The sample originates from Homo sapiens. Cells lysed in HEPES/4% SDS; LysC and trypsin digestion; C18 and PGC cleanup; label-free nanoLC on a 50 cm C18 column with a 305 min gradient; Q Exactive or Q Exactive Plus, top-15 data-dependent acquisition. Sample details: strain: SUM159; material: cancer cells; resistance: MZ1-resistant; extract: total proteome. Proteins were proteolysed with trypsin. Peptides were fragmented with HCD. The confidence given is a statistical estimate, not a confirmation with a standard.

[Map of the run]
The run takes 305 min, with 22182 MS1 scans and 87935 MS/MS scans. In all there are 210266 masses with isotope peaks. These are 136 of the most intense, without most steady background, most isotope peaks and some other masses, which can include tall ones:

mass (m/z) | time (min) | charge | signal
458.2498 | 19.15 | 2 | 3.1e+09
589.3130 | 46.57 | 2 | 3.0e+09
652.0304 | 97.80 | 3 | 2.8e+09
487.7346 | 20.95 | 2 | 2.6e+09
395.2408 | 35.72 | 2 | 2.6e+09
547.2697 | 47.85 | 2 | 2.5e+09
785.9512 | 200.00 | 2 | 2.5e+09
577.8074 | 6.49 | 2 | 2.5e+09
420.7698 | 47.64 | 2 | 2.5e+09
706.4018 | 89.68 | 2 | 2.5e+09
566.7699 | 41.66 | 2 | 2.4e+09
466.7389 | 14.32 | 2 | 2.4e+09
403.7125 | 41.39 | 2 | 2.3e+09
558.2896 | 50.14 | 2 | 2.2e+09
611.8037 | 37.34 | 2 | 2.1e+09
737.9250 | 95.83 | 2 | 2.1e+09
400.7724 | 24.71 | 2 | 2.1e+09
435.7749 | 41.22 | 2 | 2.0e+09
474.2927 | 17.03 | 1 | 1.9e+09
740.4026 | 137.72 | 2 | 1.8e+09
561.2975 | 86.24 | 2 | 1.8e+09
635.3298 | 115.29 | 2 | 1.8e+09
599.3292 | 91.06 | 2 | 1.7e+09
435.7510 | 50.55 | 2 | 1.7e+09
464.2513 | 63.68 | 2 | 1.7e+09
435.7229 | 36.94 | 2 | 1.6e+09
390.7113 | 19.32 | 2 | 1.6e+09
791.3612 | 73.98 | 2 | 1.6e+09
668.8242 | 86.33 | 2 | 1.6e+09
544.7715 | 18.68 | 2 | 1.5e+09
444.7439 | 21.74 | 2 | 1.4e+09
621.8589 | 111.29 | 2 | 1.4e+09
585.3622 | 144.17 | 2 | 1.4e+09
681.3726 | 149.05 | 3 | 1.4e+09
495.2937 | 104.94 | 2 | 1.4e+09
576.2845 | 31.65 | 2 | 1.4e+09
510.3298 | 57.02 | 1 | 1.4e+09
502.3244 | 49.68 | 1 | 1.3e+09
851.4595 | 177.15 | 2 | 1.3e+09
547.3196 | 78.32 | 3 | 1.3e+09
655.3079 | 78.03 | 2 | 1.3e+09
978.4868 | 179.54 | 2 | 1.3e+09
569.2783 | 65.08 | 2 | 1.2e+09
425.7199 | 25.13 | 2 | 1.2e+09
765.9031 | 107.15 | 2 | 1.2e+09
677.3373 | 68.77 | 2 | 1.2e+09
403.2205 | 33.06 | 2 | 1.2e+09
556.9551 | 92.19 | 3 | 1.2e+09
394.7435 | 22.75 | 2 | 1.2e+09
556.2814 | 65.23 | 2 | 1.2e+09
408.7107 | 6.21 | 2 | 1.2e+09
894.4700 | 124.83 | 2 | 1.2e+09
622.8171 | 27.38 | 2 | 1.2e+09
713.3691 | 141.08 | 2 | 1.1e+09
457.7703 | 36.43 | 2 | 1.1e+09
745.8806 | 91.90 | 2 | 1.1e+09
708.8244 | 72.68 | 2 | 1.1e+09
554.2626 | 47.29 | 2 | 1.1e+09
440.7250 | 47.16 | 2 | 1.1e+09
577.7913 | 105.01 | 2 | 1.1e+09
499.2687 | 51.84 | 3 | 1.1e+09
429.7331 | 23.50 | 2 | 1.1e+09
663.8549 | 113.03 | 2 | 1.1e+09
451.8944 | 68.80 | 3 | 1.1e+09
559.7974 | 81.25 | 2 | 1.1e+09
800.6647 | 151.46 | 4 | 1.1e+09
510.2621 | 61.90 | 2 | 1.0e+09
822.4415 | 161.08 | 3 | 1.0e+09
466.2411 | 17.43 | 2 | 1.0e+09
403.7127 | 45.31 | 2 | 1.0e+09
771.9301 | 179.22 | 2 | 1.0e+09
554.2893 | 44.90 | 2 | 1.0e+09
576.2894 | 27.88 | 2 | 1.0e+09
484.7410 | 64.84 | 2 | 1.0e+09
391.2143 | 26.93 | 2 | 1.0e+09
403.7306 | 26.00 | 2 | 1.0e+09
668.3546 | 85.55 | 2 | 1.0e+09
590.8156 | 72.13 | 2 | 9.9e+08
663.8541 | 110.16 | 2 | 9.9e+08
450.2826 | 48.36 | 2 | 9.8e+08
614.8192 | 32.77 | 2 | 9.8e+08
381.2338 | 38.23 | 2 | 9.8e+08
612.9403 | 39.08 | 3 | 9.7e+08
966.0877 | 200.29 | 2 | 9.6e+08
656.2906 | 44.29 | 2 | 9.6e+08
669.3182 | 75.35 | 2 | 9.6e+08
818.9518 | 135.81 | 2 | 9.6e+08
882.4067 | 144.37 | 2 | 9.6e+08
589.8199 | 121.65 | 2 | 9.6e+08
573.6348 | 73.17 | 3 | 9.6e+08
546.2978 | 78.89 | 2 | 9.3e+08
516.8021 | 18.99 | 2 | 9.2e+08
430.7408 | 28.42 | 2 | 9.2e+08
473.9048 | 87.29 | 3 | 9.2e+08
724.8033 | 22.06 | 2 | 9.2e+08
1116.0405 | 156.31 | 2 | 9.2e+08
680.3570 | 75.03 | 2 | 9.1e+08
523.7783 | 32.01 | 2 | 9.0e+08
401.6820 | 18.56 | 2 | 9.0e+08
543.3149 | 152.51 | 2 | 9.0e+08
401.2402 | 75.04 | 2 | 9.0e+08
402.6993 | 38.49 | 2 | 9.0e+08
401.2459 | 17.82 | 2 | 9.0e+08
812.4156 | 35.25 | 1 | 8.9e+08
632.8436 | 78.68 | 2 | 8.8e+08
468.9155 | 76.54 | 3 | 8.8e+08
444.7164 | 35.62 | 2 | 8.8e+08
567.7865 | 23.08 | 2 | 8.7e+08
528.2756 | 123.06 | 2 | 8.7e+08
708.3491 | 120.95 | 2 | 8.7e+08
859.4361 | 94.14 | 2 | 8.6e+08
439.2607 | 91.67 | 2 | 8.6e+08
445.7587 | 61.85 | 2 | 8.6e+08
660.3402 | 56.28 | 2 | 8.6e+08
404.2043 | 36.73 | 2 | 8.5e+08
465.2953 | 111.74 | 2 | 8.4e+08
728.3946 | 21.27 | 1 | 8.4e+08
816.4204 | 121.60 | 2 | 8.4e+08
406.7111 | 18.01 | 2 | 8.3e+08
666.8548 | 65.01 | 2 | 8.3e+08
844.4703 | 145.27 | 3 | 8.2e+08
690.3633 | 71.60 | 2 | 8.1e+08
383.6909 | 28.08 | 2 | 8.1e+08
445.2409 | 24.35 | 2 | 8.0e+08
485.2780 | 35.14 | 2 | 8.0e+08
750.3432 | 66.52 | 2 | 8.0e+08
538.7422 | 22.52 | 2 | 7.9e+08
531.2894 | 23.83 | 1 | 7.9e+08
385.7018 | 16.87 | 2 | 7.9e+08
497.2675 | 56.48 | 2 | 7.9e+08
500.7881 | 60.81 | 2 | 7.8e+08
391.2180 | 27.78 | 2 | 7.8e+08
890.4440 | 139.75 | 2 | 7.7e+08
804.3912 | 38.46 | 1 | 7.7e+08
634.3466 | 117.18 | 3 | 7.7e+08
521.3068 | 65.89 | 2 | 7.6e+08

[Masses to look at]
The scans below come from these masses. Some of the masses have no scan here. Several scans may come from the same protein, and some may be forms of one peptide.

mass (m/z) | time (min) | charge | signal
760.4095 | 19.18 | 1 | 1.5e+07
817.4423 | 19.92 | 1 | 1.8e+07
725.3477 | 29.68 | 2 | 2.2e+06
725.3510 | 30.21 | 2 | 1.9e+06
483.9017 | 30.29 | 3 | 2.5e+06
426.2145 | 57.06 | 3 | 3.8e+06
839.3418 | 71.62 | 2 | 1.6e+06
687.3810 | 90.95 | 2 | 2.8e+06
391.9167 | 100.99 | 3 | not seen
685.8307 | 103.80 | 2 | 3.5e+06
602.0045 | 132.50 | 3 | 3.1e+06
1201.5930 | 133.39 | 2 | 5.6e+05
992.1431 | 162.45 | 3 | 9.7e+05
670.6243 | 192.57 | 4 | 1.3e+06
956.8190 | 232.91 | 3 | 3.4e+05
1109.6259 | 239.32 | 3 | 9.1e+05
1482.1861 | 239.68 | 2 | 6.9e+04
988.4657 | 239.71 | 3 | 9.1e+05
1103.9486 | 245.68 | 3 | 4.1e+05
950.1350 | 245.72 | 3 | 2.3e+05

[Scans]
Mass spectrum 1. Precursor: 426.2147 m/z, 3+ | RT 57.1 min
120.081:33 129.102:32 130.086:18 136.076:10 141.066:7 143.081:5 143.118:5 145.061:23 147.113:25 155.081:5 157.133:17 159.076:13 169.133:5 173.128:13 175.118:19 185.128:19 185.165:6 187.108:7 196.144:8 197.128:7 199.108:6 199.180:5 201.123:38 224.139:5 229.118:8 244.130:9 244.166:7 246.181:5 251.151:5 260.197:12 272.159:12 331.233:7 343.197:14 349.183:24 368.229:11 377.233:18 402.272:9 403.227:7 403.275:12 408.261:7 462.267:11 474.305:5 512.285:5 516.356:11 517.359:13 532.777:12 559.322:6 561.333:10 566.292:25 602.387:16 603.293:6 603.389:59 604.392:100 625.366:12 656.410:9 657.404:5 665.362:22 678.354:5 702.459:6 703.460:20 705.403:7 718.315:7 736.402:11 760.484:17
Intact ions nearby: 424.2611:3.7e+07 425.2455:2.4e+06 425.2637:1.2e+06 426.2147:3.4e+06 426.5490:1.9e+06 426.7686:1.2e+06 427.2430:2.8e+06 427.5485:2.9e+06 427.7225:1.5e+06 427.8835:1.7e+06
Ions assigned: {"y1": 175.12, "y3": 349.18, "y4": 462.27, "y5": 559.32, "y9++": 532.78, "b6": 718.32, "F immonium": 120.08}
Peptide call: DPFRDSPLSSR
Estimated confidence: good, 90%
From: Heat shock protein beta-8 (HSPB8, Q9UJY1)
Likely interfering peptide: LAVYIDR, charge 2, m/z 425.25; its peaks: b2 185.13, y3 403.23, y4 566.29, y5 665.36, y6 736.40

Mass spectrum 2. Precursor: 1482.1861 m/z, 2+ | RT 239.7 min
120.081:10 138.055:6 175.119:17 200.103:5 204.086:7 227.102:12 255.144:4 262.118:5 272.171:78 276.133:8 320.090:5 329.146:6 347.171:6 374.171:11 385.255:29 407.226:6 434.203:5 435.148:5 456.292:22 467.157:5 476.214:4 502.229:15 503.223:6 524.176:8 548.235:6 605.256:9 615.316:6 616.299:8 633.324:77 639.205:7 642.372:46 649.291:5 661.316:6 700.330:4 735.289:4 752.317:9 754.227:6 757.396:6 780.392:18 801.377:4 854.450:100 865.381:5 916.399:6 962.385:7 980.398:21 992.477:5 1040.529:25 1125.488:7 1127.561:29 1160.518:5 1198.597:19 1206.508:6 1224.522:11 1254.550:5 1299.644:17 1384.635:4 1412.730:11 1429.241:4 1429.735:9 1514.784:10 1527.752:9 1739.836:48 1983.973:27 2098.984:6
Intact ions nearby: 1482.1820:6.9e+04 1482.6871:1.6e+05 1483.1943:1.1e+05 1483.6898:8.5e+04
Ions assigned: {"y1": 175.12, "y2": 272.17, "y3": 385.26, "y4": 456.29, "y5": 642.37, "y6": 757.40, "y7": 854.45, "y8": 1040.53, "y9": 1127.56, "y10": 1198.60, "y11": 1299.64, "y12": 1412.73, "y13": 1527.75, "y15": 1739.84, "y17": 1983.97, "y17++": 992.48, "y18": 2098.98, "b6": 661.32, "b8": 865.38, "b9": 980.40, "b11": 1224.52, "y2-NH3": 255.14, "b7-H2O": 700.33, "b8-CH4SO": 801.38, "b9-CH4SO": 916.40, "b9-H2O": 962.39, "b11-CH4SO": 1160.52, "b11-H2O": 1206.51, "a6": 633.32, "GFG internal": 262.12, "GM(+15.99)D internal": 320.09, "DDGF internal": 435.15, "FGM(+15.99)D internal": 467.16, "F immonium": 120.08}
Peptide call: LLDDGFGM(+15.99)DPFPDDLTASWPDWALPR
Estimated confidence: firm, 99%
From: Heat shock protein beta-8 (HSPB8, Q9UJY1)

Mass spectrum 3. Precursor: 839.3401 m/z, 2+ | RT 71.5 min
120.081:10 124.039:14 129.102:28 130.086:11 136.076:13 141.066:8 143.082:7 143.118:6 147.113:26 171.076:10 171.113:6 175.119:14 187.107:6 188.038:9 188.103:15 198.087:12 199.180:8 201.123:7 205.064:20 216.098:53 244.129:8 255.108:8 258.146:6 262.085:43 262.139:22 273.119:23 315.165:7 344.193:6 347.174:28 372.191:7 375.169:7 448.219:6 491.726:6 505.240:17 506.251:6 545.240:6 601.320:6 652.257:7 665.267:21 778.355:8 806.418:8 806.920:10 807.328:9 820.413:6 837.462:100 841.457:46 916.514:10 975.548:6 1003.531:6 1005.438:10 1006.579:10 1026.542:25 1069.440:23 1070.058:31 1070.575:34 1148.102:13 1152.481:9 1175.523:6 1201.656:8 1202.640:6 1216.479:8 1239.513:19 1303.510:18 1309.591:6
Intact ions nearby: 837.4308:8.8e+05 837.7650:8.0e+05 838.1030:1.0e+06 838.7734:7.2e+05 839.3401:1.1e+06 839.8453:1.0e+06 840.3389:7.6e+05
Ions assigned: {"y1": 147.11, "y2": 262.14, "y3": 448.22, "y4": 505.24, "y5": 665.27, "y6": 778.36, "y10": 1216.48, "y11": 1303.51, "y11++": 652.26, "b2": 205.06, "b3": 262.09, "b4": 375.17, "y1-H2O": 129.10, "y1-NH3": 130.09, "y2-H2O": 244.13, "b2-CH4SO": 141.07, "b3-CH4SO": 198.09, "a4": 347.17, "GLS internal": 258.15}
Peptide call: GM(+15.99)GLSM(+31.99)GSMIC(+57.02)GWDK
Estimated confidence: fair, 70%
Lower-ranked matches: GM(+15.99)GLSMGSM(+31.99)IC(+57.02)GWDK, speculative, 20%
The doubt is over which residue is modified.
From: Proteasome subunit beta type-8 (PSMB8, P28062)

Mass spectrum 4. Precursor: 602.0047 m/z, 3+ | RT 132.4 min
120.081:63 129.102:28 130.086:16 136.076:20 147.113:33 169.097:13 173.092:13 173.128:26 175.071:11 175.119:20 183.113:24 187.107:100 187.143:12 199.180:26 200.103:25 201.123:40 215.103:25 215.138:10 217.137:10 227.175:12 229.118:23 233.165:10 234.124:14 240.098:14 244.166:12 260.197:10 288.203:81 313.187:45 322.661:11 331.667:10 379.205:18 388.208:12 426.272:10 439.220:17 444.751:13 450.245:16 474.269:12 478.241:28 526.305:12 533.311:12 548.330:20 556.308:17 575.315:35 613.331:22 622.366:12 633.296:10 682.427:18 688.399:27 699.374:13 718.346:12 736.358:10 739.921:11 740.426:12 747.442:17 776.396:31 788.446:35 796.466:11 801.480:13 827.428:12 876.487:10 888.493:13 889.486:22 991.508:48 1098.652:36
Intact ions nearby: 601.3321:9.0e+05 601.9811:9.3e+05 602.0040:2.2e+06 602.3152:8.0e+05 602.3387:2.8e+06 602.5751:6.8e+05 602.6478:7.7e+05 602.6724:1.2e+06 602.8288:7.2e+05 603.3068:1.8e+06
Ions assigned: {"y1": 175.12, "y2": 288.20, "y4": 474.27, "y5": 575.32, "y6": 688.40, "y7": 801.48, "y10": 1098.65, "y14++": 739.92, "y15++": 788.45, "b2": 229.12, "a2": 201.12, "PATAH internal": 478.24, "y14++ 13C": 740.43}
Peptide call: LDPATAHPSLLLTADLR
Estimated confidence: firm, 99%
From: E3 ubiquitin-protein ligase TRIM58 (TRIM58, Q8NG06)
Likely interfering peptide: DPVHTVSLQQFIYEK, charge 3, m/z 601.98; its peaks: y1 147.11, y3 439.22, y5 699.37, b7 736.36, y6 827.43

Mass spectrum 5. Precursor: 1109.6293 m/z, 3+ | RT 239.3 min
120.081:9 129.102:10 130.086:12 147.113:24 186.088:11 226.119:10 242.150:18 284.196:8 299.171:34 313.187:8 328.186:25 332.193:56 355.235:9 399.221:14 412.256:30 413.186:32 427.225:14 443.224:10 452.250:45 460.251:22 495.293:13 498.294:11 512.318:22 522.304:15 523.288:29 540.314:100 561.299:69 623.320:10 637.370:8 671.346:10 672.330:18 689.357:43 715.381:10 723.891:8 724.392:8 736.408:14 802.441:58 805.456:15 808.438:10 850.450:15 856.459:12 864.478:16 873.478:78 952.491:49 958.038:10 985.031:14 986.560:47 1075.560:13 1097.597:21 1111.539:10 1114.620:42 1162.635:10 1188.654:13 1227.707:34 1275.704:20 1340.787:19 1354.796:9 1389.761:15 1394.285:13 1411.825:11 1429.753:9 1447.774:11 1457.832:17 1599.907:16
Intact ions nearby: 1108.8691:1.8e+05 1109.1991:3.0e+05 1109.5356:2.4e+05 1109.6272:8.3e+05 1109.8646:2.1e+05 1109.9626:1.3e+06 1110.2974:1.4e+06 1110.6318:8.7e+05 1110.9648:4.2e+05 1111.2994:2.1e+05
Ions assigned: {"y1": 147.11, "y3": 332.19, "y4": 460.25, "y5": 561.30, "y6": 689.36, "y7": 802.44, "y8": 873.48, "y9": 986.56, "y10": 1114.62, "y11": 1227.71, "y12": 1340.79, "y13": 1411.83, "y15": 1599.91, "y27++": 1394.29, "b2": 186.09, "b3": 299.17, "b4": 412.26, "b6": 540.31, "b7": 637.37, "b9": 805.46, "b10": 952.49, "b12": 1162.64, "b13": 1275.70, "b14": 1389.76, "y1-H2O": 129.10, "y1-NH3": 130.09, "y4-NH3": 443.22, "y6-H2O": 671.35, "y6-NH3": 672.33, "y8-NH3": 856.46, "y10-NH3": 1097.60, "b5-NH3": 452.25, "b6-H2O": 522.30, "b6-NH3": 523.29, "b15-NH3": 1429.75, "a6": 512.32, "GAP internal": 226.12, "LQ internal": 242.15, "GLL internal": 284.20, "QLA internal": 313.19, "LLQ internal": 355.24, "PPAM(+15.99) internal": 413.19, "PLLNG internal": 495.29, "PPAM(+15.99)PL internal": 623.32}
Peptide call: QGLLGAPPAM(+15.99)PLLNGPALSTALLQLALQTQGQK
Estimated confidence: firm, 99%
From: Isoform 2 of Ribonucleoprotein PTB-binding 1 (RAVER1, Q8IY67-2) (or a close relative)

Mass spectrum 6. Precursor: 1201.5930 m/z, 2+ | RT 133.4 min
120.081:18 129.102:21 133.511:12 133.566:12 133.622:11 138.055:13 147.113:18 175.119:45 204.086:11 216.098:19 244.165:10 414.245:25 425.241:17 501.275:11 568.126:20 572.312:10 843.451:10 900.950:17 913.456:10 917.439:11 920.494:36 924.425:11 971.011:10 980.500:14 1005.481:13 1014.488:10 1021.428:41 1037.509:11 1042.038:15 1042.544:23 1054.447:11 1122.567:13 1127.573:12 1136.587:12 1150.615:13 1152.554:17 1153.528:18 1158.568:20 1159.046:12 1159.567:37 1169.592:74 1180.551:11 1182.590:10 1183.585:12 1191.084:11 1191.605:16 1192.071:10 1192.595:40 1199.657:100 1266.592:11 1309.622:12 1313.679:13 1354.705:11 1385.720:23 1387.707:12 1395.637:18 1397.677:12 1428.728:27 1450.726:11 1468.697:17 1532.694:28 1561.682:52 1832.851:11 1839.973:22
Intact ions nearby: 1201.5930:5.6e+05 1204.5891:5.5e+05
Ions assigned: {"y1": 175.12, "y4": 414.25, "y5": 501.28, "y6": 572.31, "y10": 1005.48, "y11": 1152.55, "y12": 1266.59, "y13": 1395.64, "y14": 1532.69, "b10": 1136.59, "y14-CH4SO": 1468.70, "b4-H2O": 425.24, "prec-CH4SO++": 1169.59, "prec-H2O++": 1192.60, "F immonium": 120.08}
Peptide call: EISLLNSIHENFSQAM(+15.99)ASPAAR
Estimated confidence: good, 90%
From: Coiled-coil domain-containing protein 93 (CCDC93, Q567U6)

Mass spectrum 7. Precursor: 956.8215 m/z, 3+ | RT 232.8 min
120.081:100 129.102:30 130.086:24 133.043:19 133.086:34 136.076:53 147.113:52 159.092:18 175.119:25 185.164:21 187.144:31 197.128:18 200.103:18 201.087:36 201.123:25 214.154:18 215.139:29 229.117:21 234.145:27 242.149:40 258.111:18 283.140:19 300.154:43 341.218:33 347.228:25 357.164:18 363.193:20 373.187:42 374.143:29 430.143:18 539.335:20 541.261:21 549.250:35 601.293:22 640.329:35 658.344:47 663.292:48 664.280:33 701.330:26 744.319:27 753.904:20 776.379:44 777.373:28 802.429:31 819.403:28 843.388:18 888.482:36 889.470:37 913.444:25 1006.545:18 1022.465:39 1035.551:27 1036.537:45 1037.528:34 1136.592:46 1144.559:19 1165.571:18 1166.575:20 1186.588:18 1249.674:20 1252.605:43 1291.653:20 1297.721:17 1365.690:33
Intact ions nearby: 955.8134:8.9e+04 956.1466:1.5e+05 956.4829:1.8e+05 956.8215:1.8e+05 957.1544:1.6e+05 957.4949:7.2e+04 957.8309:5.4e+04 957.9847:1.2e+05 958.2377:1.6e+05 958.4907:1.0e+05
Ions assigned: {"y1": 147.11, "y2": 234.15, "y3": 363.19, "y5": 549.25, "y6": 663.29, "y7": 776.38, "y8": 889.47, "y9": 1036.54, "y10": 1165.57, "y11": 1252.61, "y12": 1365.69, "b2": 242.15, "b3": 341.22, "b6": 658.34, "b10": 1144.56, "y1-H2O": 129.10, "y1-NH3": 130.09, "b6-H2O": 640.33, "a2": 214.15, "GAE internal": 258.11, "AEV internal": 300.15, "F immonium": 120.08, "y10 13C": 1166.58}
Peptide call: QLVTSEPEM(+15.99)IGAEVISEFLINGEESK isolated at M+3
Estimated confidence: firm, 98%
From: Trafficking protein particle complex subunit 8 (TRAPPC8, Q9Y2L5)

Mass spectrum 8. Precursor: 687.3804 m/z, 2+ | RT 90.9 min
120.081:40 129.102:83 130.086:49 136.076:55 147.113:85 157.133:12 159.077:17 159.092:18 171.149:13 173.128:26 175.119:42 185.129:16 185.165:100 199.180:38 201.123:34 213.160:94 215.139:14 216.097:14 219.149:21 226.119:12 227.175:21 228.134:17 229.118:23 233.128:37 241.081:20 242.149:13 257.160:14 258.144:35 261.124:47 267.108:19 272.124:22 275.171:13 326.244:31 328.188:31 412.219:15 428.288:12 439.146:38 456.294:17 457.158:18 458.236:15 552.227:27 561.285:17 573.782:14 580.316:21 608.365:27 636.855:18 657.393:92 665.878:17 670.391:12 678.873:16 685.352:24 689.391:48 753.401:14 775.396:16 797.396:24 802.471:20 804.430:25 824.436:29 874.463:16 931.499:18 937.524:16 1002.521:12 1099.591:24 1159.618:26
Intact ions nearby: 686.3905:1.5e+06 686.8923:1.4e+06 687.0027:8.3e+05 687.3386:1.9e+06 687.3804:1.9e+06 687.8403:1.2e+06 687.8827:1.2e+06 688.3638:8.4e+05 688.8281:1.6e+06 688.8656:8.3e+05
Ions assigned: {"y1": 147.11, "y2": 275.17, "y6": 670.39, "y10++": 608.37, "b2": 272.12, "b7++": 458.24, "b9": 1099.59, "y1-H2O": 129.10, "y1-NH3": 130.09, "y2-H2O": 257.16, "y2-NH3": 258.14, "prec-NH3++": 678.87, "Y immonium": 136.08}
Peptide call: (+43.01)-DLYIRPNIAQK
Estimated confidence: fair, 70%
From: FACT complex subunit SPT16 (SUPT16H, Q9Y5B9), if the peptide is right

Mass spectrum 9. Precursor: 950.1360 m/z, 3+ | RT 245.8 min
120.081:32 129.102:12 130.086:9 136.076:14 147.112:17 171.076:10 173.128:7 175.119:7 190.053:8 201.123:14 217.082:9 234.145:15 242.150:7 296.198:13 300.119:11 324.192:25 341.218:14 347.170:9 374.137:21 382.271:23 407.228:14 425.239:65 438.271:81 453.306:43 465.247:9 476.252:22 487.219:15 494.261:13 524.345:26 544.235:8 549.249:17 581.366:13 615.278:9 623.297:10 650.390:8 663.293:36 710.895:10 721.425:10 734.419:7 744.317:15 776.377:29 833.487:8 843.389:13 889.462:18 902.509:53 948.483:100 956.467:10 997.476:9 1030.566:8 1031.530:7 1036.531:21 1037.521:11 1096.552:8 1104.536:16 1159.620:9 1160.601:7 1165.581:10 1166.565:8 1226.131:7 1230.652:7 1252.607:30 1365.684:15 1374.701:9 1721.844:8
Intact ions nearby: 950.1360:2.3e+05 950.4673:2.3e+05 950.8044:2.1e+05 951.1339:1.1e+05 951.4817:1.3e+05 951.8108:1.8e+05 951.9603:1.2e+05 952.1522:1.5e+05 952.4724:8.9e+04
Ions assigned: {"y1": 147.11, "y2": 234.15, "y5": 549.25, "y6": 663.29, "y7": 776.38, "y8": 889.46, "y9": 1036.53, "y10": 1165.58, "y11": 1252.61, "y12": 1365.68, "y16": 1721.84, "y20++": 1104.54, "b3": 324.19, "b4": 425.24, "y1-H2O": 129.10, "y1-NH3": 130.09, "b4-H2O": 407.23, "b5-H2O": 494.26, "b6-H2O": 623.30, "a3": 296.20, "IGA internal": 242.15, "LIN internal": 341.22, "PEM(+15.99) internal": 374.14, "PEM(+15.99)I internal": 487.22, "PEM(+15.99)IGA internal": 615.28, "F immonium": 120.08}
Peptide call: (-17.03)-QLVTSEPEM(+15.99)IGAEVISEFLINGEESK
Estimated confidence: firm, 99%
From: Trafficking protein particle complex subunit 8 (TRAPPC8, Q9Y2L5)

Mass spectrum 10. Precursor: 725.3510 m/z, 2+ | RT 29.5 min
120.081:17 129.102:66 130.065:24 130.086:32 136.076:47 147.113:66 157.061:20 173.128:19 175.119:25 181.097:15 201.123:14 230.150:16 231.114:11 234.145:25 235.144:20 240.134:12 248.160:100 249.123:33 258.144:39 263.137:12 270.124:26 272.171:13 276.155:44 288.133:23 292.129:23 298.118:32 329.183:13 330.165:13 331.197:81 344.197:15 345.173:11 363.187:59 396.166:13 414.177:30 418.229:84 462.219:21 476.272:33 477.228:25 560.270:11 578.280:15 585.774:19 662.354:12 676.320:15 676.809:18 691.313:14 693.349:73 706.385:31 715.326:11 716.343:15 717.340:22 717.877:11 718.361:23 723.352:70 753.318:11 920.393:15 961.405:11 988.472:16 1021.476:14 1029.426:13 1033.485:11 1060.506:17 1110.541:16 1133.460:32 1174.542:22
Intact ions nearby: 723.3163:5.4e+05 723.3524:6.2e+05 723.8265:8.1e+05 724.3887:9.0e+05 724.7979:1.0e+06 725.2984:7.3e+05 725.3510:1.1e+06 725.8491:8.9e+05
Ions assigned: {"y1": 147.11, "y2": 276.16, "y4": 462.22, "y6": 676.32, "b8": 988.47, "b10": 1174.54, "y1-H2O": 129.10, "y1-NH3": 130.09, "y2-H2O": 258.14, "b10-CH4SO": 1110.54, "prec-CH4SO++": 693.35, "prec-H2O++": 716.34}
Peptide call: ERVM(+15.99)EIVDADEK
Estimated confidence: good, 90%
From: FACT complex subunit SPT16 (SUPT16H, Q9Y5B9)
Likely interfering peptide: EWGDDEEEQPSK, charge 2, m/z 724.80; its peaks: y2 234.15, y3 331.20, y6 717.34, y8 961.41, y10 1133.46

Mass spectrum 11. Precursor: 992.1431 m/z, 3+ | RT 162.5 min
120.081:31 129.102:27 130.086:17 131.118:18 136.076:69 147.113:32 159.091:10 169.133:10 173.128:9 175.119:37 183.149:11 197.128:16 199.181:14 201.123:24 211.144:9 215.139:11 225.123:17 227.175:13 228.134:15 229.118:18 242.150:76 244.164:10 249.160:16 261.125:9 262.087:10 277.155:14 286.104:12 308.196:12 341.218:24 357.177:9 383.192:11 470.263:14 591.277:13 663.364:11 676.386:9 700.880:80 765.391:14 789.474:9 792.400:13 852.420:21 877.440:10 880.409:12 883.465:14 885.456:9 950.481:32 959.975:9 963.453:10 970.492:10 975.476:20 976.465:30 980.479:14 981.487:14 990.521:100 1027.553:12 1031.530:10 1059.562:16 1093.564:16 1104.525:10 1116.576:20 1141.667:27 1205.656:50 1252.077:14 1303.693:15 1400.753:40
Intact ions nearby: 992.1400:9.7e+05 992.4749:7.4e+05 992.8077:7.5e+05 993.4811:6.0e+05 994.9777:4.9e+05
Ions assigned: {"y1": 147.11, "y7": 765.39, "y8": 852.42, "y9": 980.48, "y10": 1093.56, "y12": 1303.69, "y13": 1400.75, "y13++": 700.88, "b2": 277.16, "b6": 591.28, "b10": 975.48, "b11": 1104.53, "y1-H2O": 129.10, "y1-NH3": 130.09, "y9-NH3": 963.45, "a2": 249.16, "LAG internal": 242.15, "PPI internal": 308.20, "Y immonium": 136.08, "y9 13C": 981.49}
Peptide call: YLAGADPSTVEM(+15.99)C(+57.02)YPPIIQSGGNYNLK
Estimated confidence: good, 90%
From: FACT complex subunit SPT16 (SUPT16H, Q9Y5B9)

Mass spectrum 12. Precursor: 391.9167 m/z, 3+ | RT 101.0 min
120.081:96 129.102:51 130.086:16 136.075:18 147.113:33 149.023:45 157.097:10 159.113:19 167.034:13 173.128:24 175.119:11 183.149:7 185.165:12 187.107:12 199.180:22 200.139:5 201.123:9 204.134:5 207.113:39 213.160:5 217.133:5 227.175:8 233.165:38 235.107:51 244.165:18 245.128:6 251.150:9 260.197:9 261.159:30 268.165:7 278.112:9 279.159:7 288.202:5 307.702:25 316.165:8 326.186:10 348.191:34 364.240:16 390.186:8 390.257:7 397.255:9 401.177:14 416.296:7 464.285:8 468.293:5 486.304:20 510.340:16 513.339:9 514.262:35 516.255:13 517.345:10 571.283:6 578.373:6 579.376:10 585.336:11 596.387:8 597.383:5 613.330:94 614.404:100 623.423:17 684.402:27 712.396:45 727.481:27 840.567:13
Ions assigned: {"y1": 147.11, "y3": 416.30, "y4": 517.35, "y5++": 307.70, "y6": 727.48, "y7": 840.57, "b2": 187.11, "y1-H2O": 129.10, "y1-NH3": 130.09, "y3-NH3++": 200.14, "y5-H2O": 596.39, "b3-H2O": 316.17, "a2": 159.11, "SFL internal": 348.19, "PTLR internal": 468.29, "F immonium": 120.08}
Peptide call: VSFLLPTLRK
Estimated confidence: firm, 98%
From: Leucine-rich repeat and WD repeat-containing protein 1 (LRWD1, Q9UFC0)

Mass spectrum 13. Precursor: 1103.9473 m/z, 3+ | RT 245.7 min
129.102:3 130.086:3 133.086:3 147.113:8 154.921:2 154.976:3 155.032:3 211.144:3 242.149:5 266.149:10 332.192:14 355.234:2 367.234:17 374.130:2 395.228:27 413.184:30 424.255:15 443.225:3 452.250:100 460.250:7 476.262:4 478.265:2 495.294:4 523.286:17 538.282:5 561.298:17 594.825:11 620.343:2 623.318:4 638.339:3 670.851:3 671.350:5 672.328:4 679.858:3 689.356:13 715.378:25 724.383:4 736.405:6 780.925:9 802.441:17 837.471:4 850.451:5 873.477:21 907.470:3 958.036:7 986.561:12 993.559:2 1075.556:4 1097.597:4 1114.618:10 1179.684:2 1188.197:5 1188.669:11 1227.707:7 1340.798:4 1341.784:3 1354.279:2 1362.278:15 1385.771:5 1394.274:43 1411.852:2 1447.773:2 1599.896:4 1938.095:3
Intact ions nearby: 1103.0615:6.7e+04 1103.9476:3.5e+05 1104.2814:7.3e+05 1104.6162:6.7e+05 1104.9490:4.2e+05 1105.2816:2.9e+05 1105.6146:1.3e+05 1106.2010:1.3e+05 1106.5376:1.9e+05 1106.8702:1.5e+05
Compared with scan 5, this peptide measures about 17.05 Da lighter. Shared peaks include scan 5's y7, y8, y9, y10, y11, y12, y15 and y27++.
Ions assigned: {"y1": 147.11, "y3": 332.19, "y4": 460.25, "y5": 561.30, "y6": 689.36, "y7": 802.44, "y8": 873.48, "y9": 986.56, "y10": 1114.62, "y11": 1227.71, "y12": 1340.80, "y15": 1599.90, "y19": 1938.10, "y27++": 1394.27, "b4": 395.23, "b5": 452.25, "b6": 523.29, "b7": 620.34, "y1-H2O": 129.10, "y1-NH3": 130.09, "y4-NH3": 443.23, "y6-H2O": 671.35, "y6-NH3": 672.33, "y10-NH3": 1097.60, "y27-CH4SO++": 1362.28, "y27-NH3++": 1385.77, "a4": 367.23, "a5": 424.26, "a6": 495.29, "PL internal": 211.14, "LQ internal": 242.15, "APP internal": 266.15, "LLQ internal": 355.23, "PPAM(+15.99) internal": 413.18, "PPAM(+15.99)PL internal": 623.32}
Peptide call: (-17.03)-QGLLGAPPAM(+15.99)PLLNGPALSTALLQLALQTQGQK
Estimated confidence: firm, 99%
From: Isoform 2 of Ribonucleoprotein PTB-binding 1 (RAVER1, Q8IY67-2) (or a close relative)

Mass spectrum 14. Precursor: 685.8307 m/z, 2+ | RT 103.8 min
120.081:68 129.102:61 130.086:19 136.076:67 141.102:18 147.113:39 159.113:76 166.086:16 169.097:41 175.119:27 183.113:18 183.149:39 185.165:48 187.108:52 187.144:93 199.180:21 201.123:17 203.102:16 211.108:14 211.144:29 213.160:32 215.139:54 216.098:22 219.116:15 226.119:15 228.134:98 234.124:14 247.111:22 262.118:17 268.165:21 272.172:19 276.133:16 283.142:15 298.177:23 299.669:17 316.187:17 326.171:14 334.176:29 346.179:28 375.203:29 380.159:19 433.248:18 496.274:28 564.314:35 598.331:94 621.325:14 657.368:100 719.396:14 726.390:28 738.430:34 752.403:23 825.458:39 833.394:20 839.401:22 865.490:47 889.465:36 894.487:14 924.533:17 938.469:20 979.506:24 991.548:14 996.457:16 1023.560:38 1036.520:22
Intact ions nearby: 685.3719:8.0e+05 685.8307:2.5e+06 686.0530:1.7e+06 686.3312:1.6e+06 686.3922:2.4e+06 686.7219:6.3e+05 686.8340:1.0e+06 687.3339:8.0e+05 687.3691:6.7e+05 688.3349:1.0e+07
Ions assigned: {"y1": 175.12, "y8": 833.39, "y9": 996.46, "b2": 228.13, "b3": 375.20, "b2-NH3": 211.11, "F immonium": 120.08, "Y immonium": 136.08}
Peptide call: INFYC(+57.02)P(+15.99)GSALGR
Estimated confidence: speculative, 30%
From: FACT complex subunit SPT16 (SUPT16H, Q9Y5B9), if the peptide is right

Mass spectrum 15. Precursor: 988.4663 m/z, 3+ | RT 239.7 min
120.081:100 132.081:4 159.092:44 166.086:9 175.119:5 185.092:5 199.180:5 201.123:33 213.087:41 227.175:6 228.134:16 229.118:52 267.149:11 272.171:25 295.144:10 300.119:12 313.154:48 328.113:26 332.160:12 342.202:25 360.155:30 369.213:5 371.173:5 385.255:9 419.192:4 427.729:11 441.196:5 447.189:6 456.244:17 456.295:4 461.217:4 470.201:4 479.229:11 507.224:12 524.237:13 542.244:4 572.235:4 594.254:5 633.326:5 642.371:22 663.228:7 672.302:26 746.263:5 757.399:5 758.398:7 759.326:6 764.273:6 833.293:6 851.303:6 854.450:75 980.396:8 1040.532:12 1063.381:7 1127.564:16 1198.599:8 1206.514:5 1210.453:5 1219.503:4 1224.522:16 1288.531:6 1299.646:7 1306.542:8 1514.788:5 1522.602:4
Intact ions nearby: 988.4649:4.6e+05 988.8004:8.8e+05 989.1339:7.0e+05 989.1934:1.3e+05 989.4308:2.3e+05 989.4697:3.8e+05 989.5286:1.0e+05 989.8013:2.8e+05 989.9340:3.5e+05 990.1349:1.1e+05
The same neutral mass as scan 2, in a different charge state and at about the same time. Recurring here: that scan's y4, y5, y6, y7, y8, y9, y10 and y11.
Ions assigned: {"y1": 175.12, "y2": 272.17, "y3": 385.26, "y4": 456.30, "y5": 642.37, "y6": 757.40, "y7": 854.45, "y7++": 427.73, "y8": 1040.53, "y9": 1127.56, "y10": 1198.60, "y11": 1299.65, "b2": 227.18, "b3": 342.20, "b9": 980.40, "b11": 1224.52, "b11-H2O": 1206.51, "a2": 199.18, "DP-CO internal": 185.09, "DP internal": 213.09, "PDD internal": 328.11, "DPF internal": 360.16, "SWP internal": 371.17, "PDDL internal": 441.20, "PDWA internal": 470.20, "PDDLT internal": 542.24, "PFPDD internal": 572.24, "F immonium": 120.08, "W immonium": 159.09}
Peptide call: LLDDGFGM(+15.99)DPFPDDLTASWPDWALPR
Estimated confidence: good, 90%
From: Heat shock protein beta-8 (HSPB8, Q9UJY1)
Likely interfering peptide: DILNPDSSM(+15.99)ETSPDFFF, charge 2, m/z 989.43; its peaks: y1 166.09, b2 229.12, y2 313.15, b4 456.24, y5 672.30, b12 1306.54, y13 1522.60

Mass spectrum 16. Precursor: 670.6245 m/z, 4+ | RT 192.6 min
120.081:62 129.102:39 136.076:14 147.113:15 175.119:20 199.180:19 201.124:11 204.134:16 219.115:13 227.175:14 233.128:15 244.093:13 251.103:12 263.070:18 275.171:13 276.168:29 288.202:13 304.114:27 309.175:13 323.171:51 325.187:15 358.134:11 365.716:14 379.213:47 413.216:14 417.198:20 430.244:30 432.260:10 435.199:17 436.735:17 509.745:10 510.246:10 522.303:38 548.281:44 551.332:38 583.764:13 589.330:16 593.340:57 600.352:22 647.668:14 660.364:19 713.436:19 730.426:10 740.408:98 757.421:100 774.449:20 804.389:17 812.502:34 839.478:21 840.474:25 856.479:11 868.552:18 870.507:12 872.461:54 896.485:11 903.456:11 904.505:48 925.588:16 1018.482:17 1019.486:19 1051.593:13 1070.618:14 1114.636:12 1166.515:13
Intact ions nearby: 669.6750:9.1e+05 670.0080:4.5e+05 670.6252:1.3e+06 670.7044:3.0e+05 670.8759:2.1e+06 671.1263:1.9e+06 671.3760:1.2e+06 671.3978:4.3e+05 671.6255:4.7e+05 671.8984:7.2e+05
Ions assigned: {"y1": 147.11, "y2": 204.13, "y3": 275.17, "y6": 589.33, "y7": 660.36, "y8": 757.42, "y8++": 379.21, "y9": 870.51, "y11": 1070.62, "y15++": 774.45, "y17++": 904.51, "b3": 435.20, "b4": 548.28, "b5++": 323.17, "b7": 872.46, "b7++": 436.74, "y1-H2O": 129.10, "b6-H2O": 740.41, "b15-H2O++": 896.49, "a2": 251.10, "LL-CO internal": 199.18, "SL internal": 201.12, "LL internal": 227.18, "PLN internal": 325.19, "Y immonium": 136.08}
Peptide call: DYRIPLNPYLNLHSLLPASNLAGK
Estimated confidence: firm, 99%
From: Isoform 2 of Ribonucleoprotein PTB-binding 1 (RAVER1, Q8IY67-2)

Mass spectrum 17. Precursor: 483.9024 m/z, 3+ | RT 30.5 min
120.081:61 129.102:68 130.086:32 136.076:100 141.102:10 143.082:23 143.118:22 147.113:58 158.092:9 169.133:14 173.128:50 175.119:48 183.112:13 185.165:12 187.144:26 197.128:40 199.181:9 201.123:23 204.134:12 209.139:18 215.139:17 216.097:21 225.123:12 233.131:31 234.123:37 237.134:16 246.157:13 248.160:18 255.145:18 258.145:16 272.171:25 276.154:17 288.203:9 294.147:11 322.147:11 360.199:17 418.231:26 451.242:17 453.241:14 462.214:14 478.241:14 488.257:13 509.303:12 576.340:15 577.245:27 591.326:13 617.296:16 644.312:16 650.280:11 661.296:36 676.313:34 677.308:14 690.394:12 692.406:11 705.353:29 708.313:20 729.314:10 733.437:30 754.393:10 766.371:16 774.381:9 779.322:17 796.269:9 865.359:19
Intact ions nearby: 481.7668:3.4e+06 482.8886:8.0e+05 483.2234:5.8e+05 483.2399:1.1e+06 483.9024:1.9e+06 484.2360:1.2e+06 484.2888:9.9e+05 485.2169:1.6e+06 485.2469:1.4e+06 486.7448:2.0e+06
Same neutral mass as scan 10, in a different charge state. Recurring here: that scan's y1, y2, y4 and y6.
Ions assigned: {"y1": 147.11, "y2": 276.15, "y4": 462.21, "y5": 577.25, "y6": 676.31, "b5": 661.30, "b6": 774.38, "y1-H2O": 129.10, "y1-NH3": 130.09, "y2-H2O": 258.15, "b5-H2O++": 322.15}
Peptide call: ERVM(+15.99)EIVDADEK
Estimated confidence: firm, 99%
From: FACT complex subunit SPT16 (SUPT16H, Q9Y5B9)

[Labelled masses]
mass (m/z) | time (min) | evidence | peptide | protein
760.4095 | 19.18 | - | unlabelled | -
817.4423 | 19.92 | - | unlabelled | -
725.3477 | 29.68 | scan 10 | ERVM(+15.99)EIVDADEK | SUPT16H
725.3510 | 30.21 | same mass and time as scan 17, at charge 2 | ERVM(+15.99)EIVDADEK | SUPT16H
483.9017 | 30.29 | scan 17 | ERVM(+15.99)EIVDADEK | SUPT16H
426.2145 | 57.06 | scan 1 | DPFRDSPLSSR | HSPB8
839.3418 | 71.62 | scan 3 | GM(+15.99)GLSM(+31.99)GSMIC(+57.02)GWDK (site uncertain) | PSMB8
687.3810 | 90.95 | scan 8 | (+43.01)-DLYIRPNIAQK (uncertain) | SUPT16H, if the peptide is right
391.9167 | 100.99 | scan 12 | VSFLLPTLRK | LRWD1
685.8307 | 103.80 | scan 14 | INFYC(+57.02)P(+15.99)GSALGR (only a guess) | SUPT16H, if the peptide is right
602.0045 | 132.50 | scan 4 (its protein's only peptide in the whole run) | LDPATAHPSLLLTADLR | TRIM58 (rests on one peptide)
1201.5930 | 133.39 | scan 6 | EISLLNSIHENFSQAM(+15.99)ASPAAR | CCDC93
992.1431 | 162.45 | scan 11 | YLAGADPSTVEM(+15.99)C(+57.02)YPPIIQSGGNYNLK | SUPT16H
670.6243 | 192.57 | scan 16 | DYRIPLNPYLNLHSLLPASNLAGK | RAVER1
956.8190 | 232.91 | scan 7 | QLVTSEPEM(+15.99)IGAEVISEFLINGEESK isolated at M+3 | TRAPPC8
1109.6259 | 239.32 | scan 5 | QGLLGAPPAM(+15.99)PLLNGPALSTALLQLALQTQGQK | RAVER1 (or a close relative)
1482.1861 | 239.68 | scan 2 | LLDDGFGM(+15.99)DPFPDDLTASWPDWALPR | HSPB8
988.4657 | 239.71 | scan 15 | LLDDGFGM(+15.99)DPFPDDLTASWPDWALPR | HSPB8
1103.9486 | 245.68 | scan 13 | (-17.03)-QGLLGAPPAM(+15.99)PLLNGPALSTALLQLALQTQGQK | RAVER1 (or a close relative)
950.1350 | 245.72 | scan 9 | (-17.03)-QLVTSEPEM(+15.99)IGAEVISEFLINGEESK | TRAPPC8

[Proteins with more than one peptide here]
- Scans 1, 2 and 15: 2 peptides of Heat shock protein beta-8 (HSPB8, Q9UJY1). These scans cover residues 19-55 of its 196 residues.
- Scans 5, 13 and 16: 2 peptides of Isoform 2 of Ribonucleoprotein PTB-binding 1 (RAVER1, Q8IY67-2). These scans cover residues 359-391 and 501-524 of its 739 residues. 1 of the peptides could also come from a close relative.
- Scans 10, 11 and 17: 2 peptides of FACT complex subunit SPT16 (SUPT16H, Q9Y5B9). These scans cover residues 200-211 and 230-256 of its 1047 residues. Scans 8 and 14 may belong here too.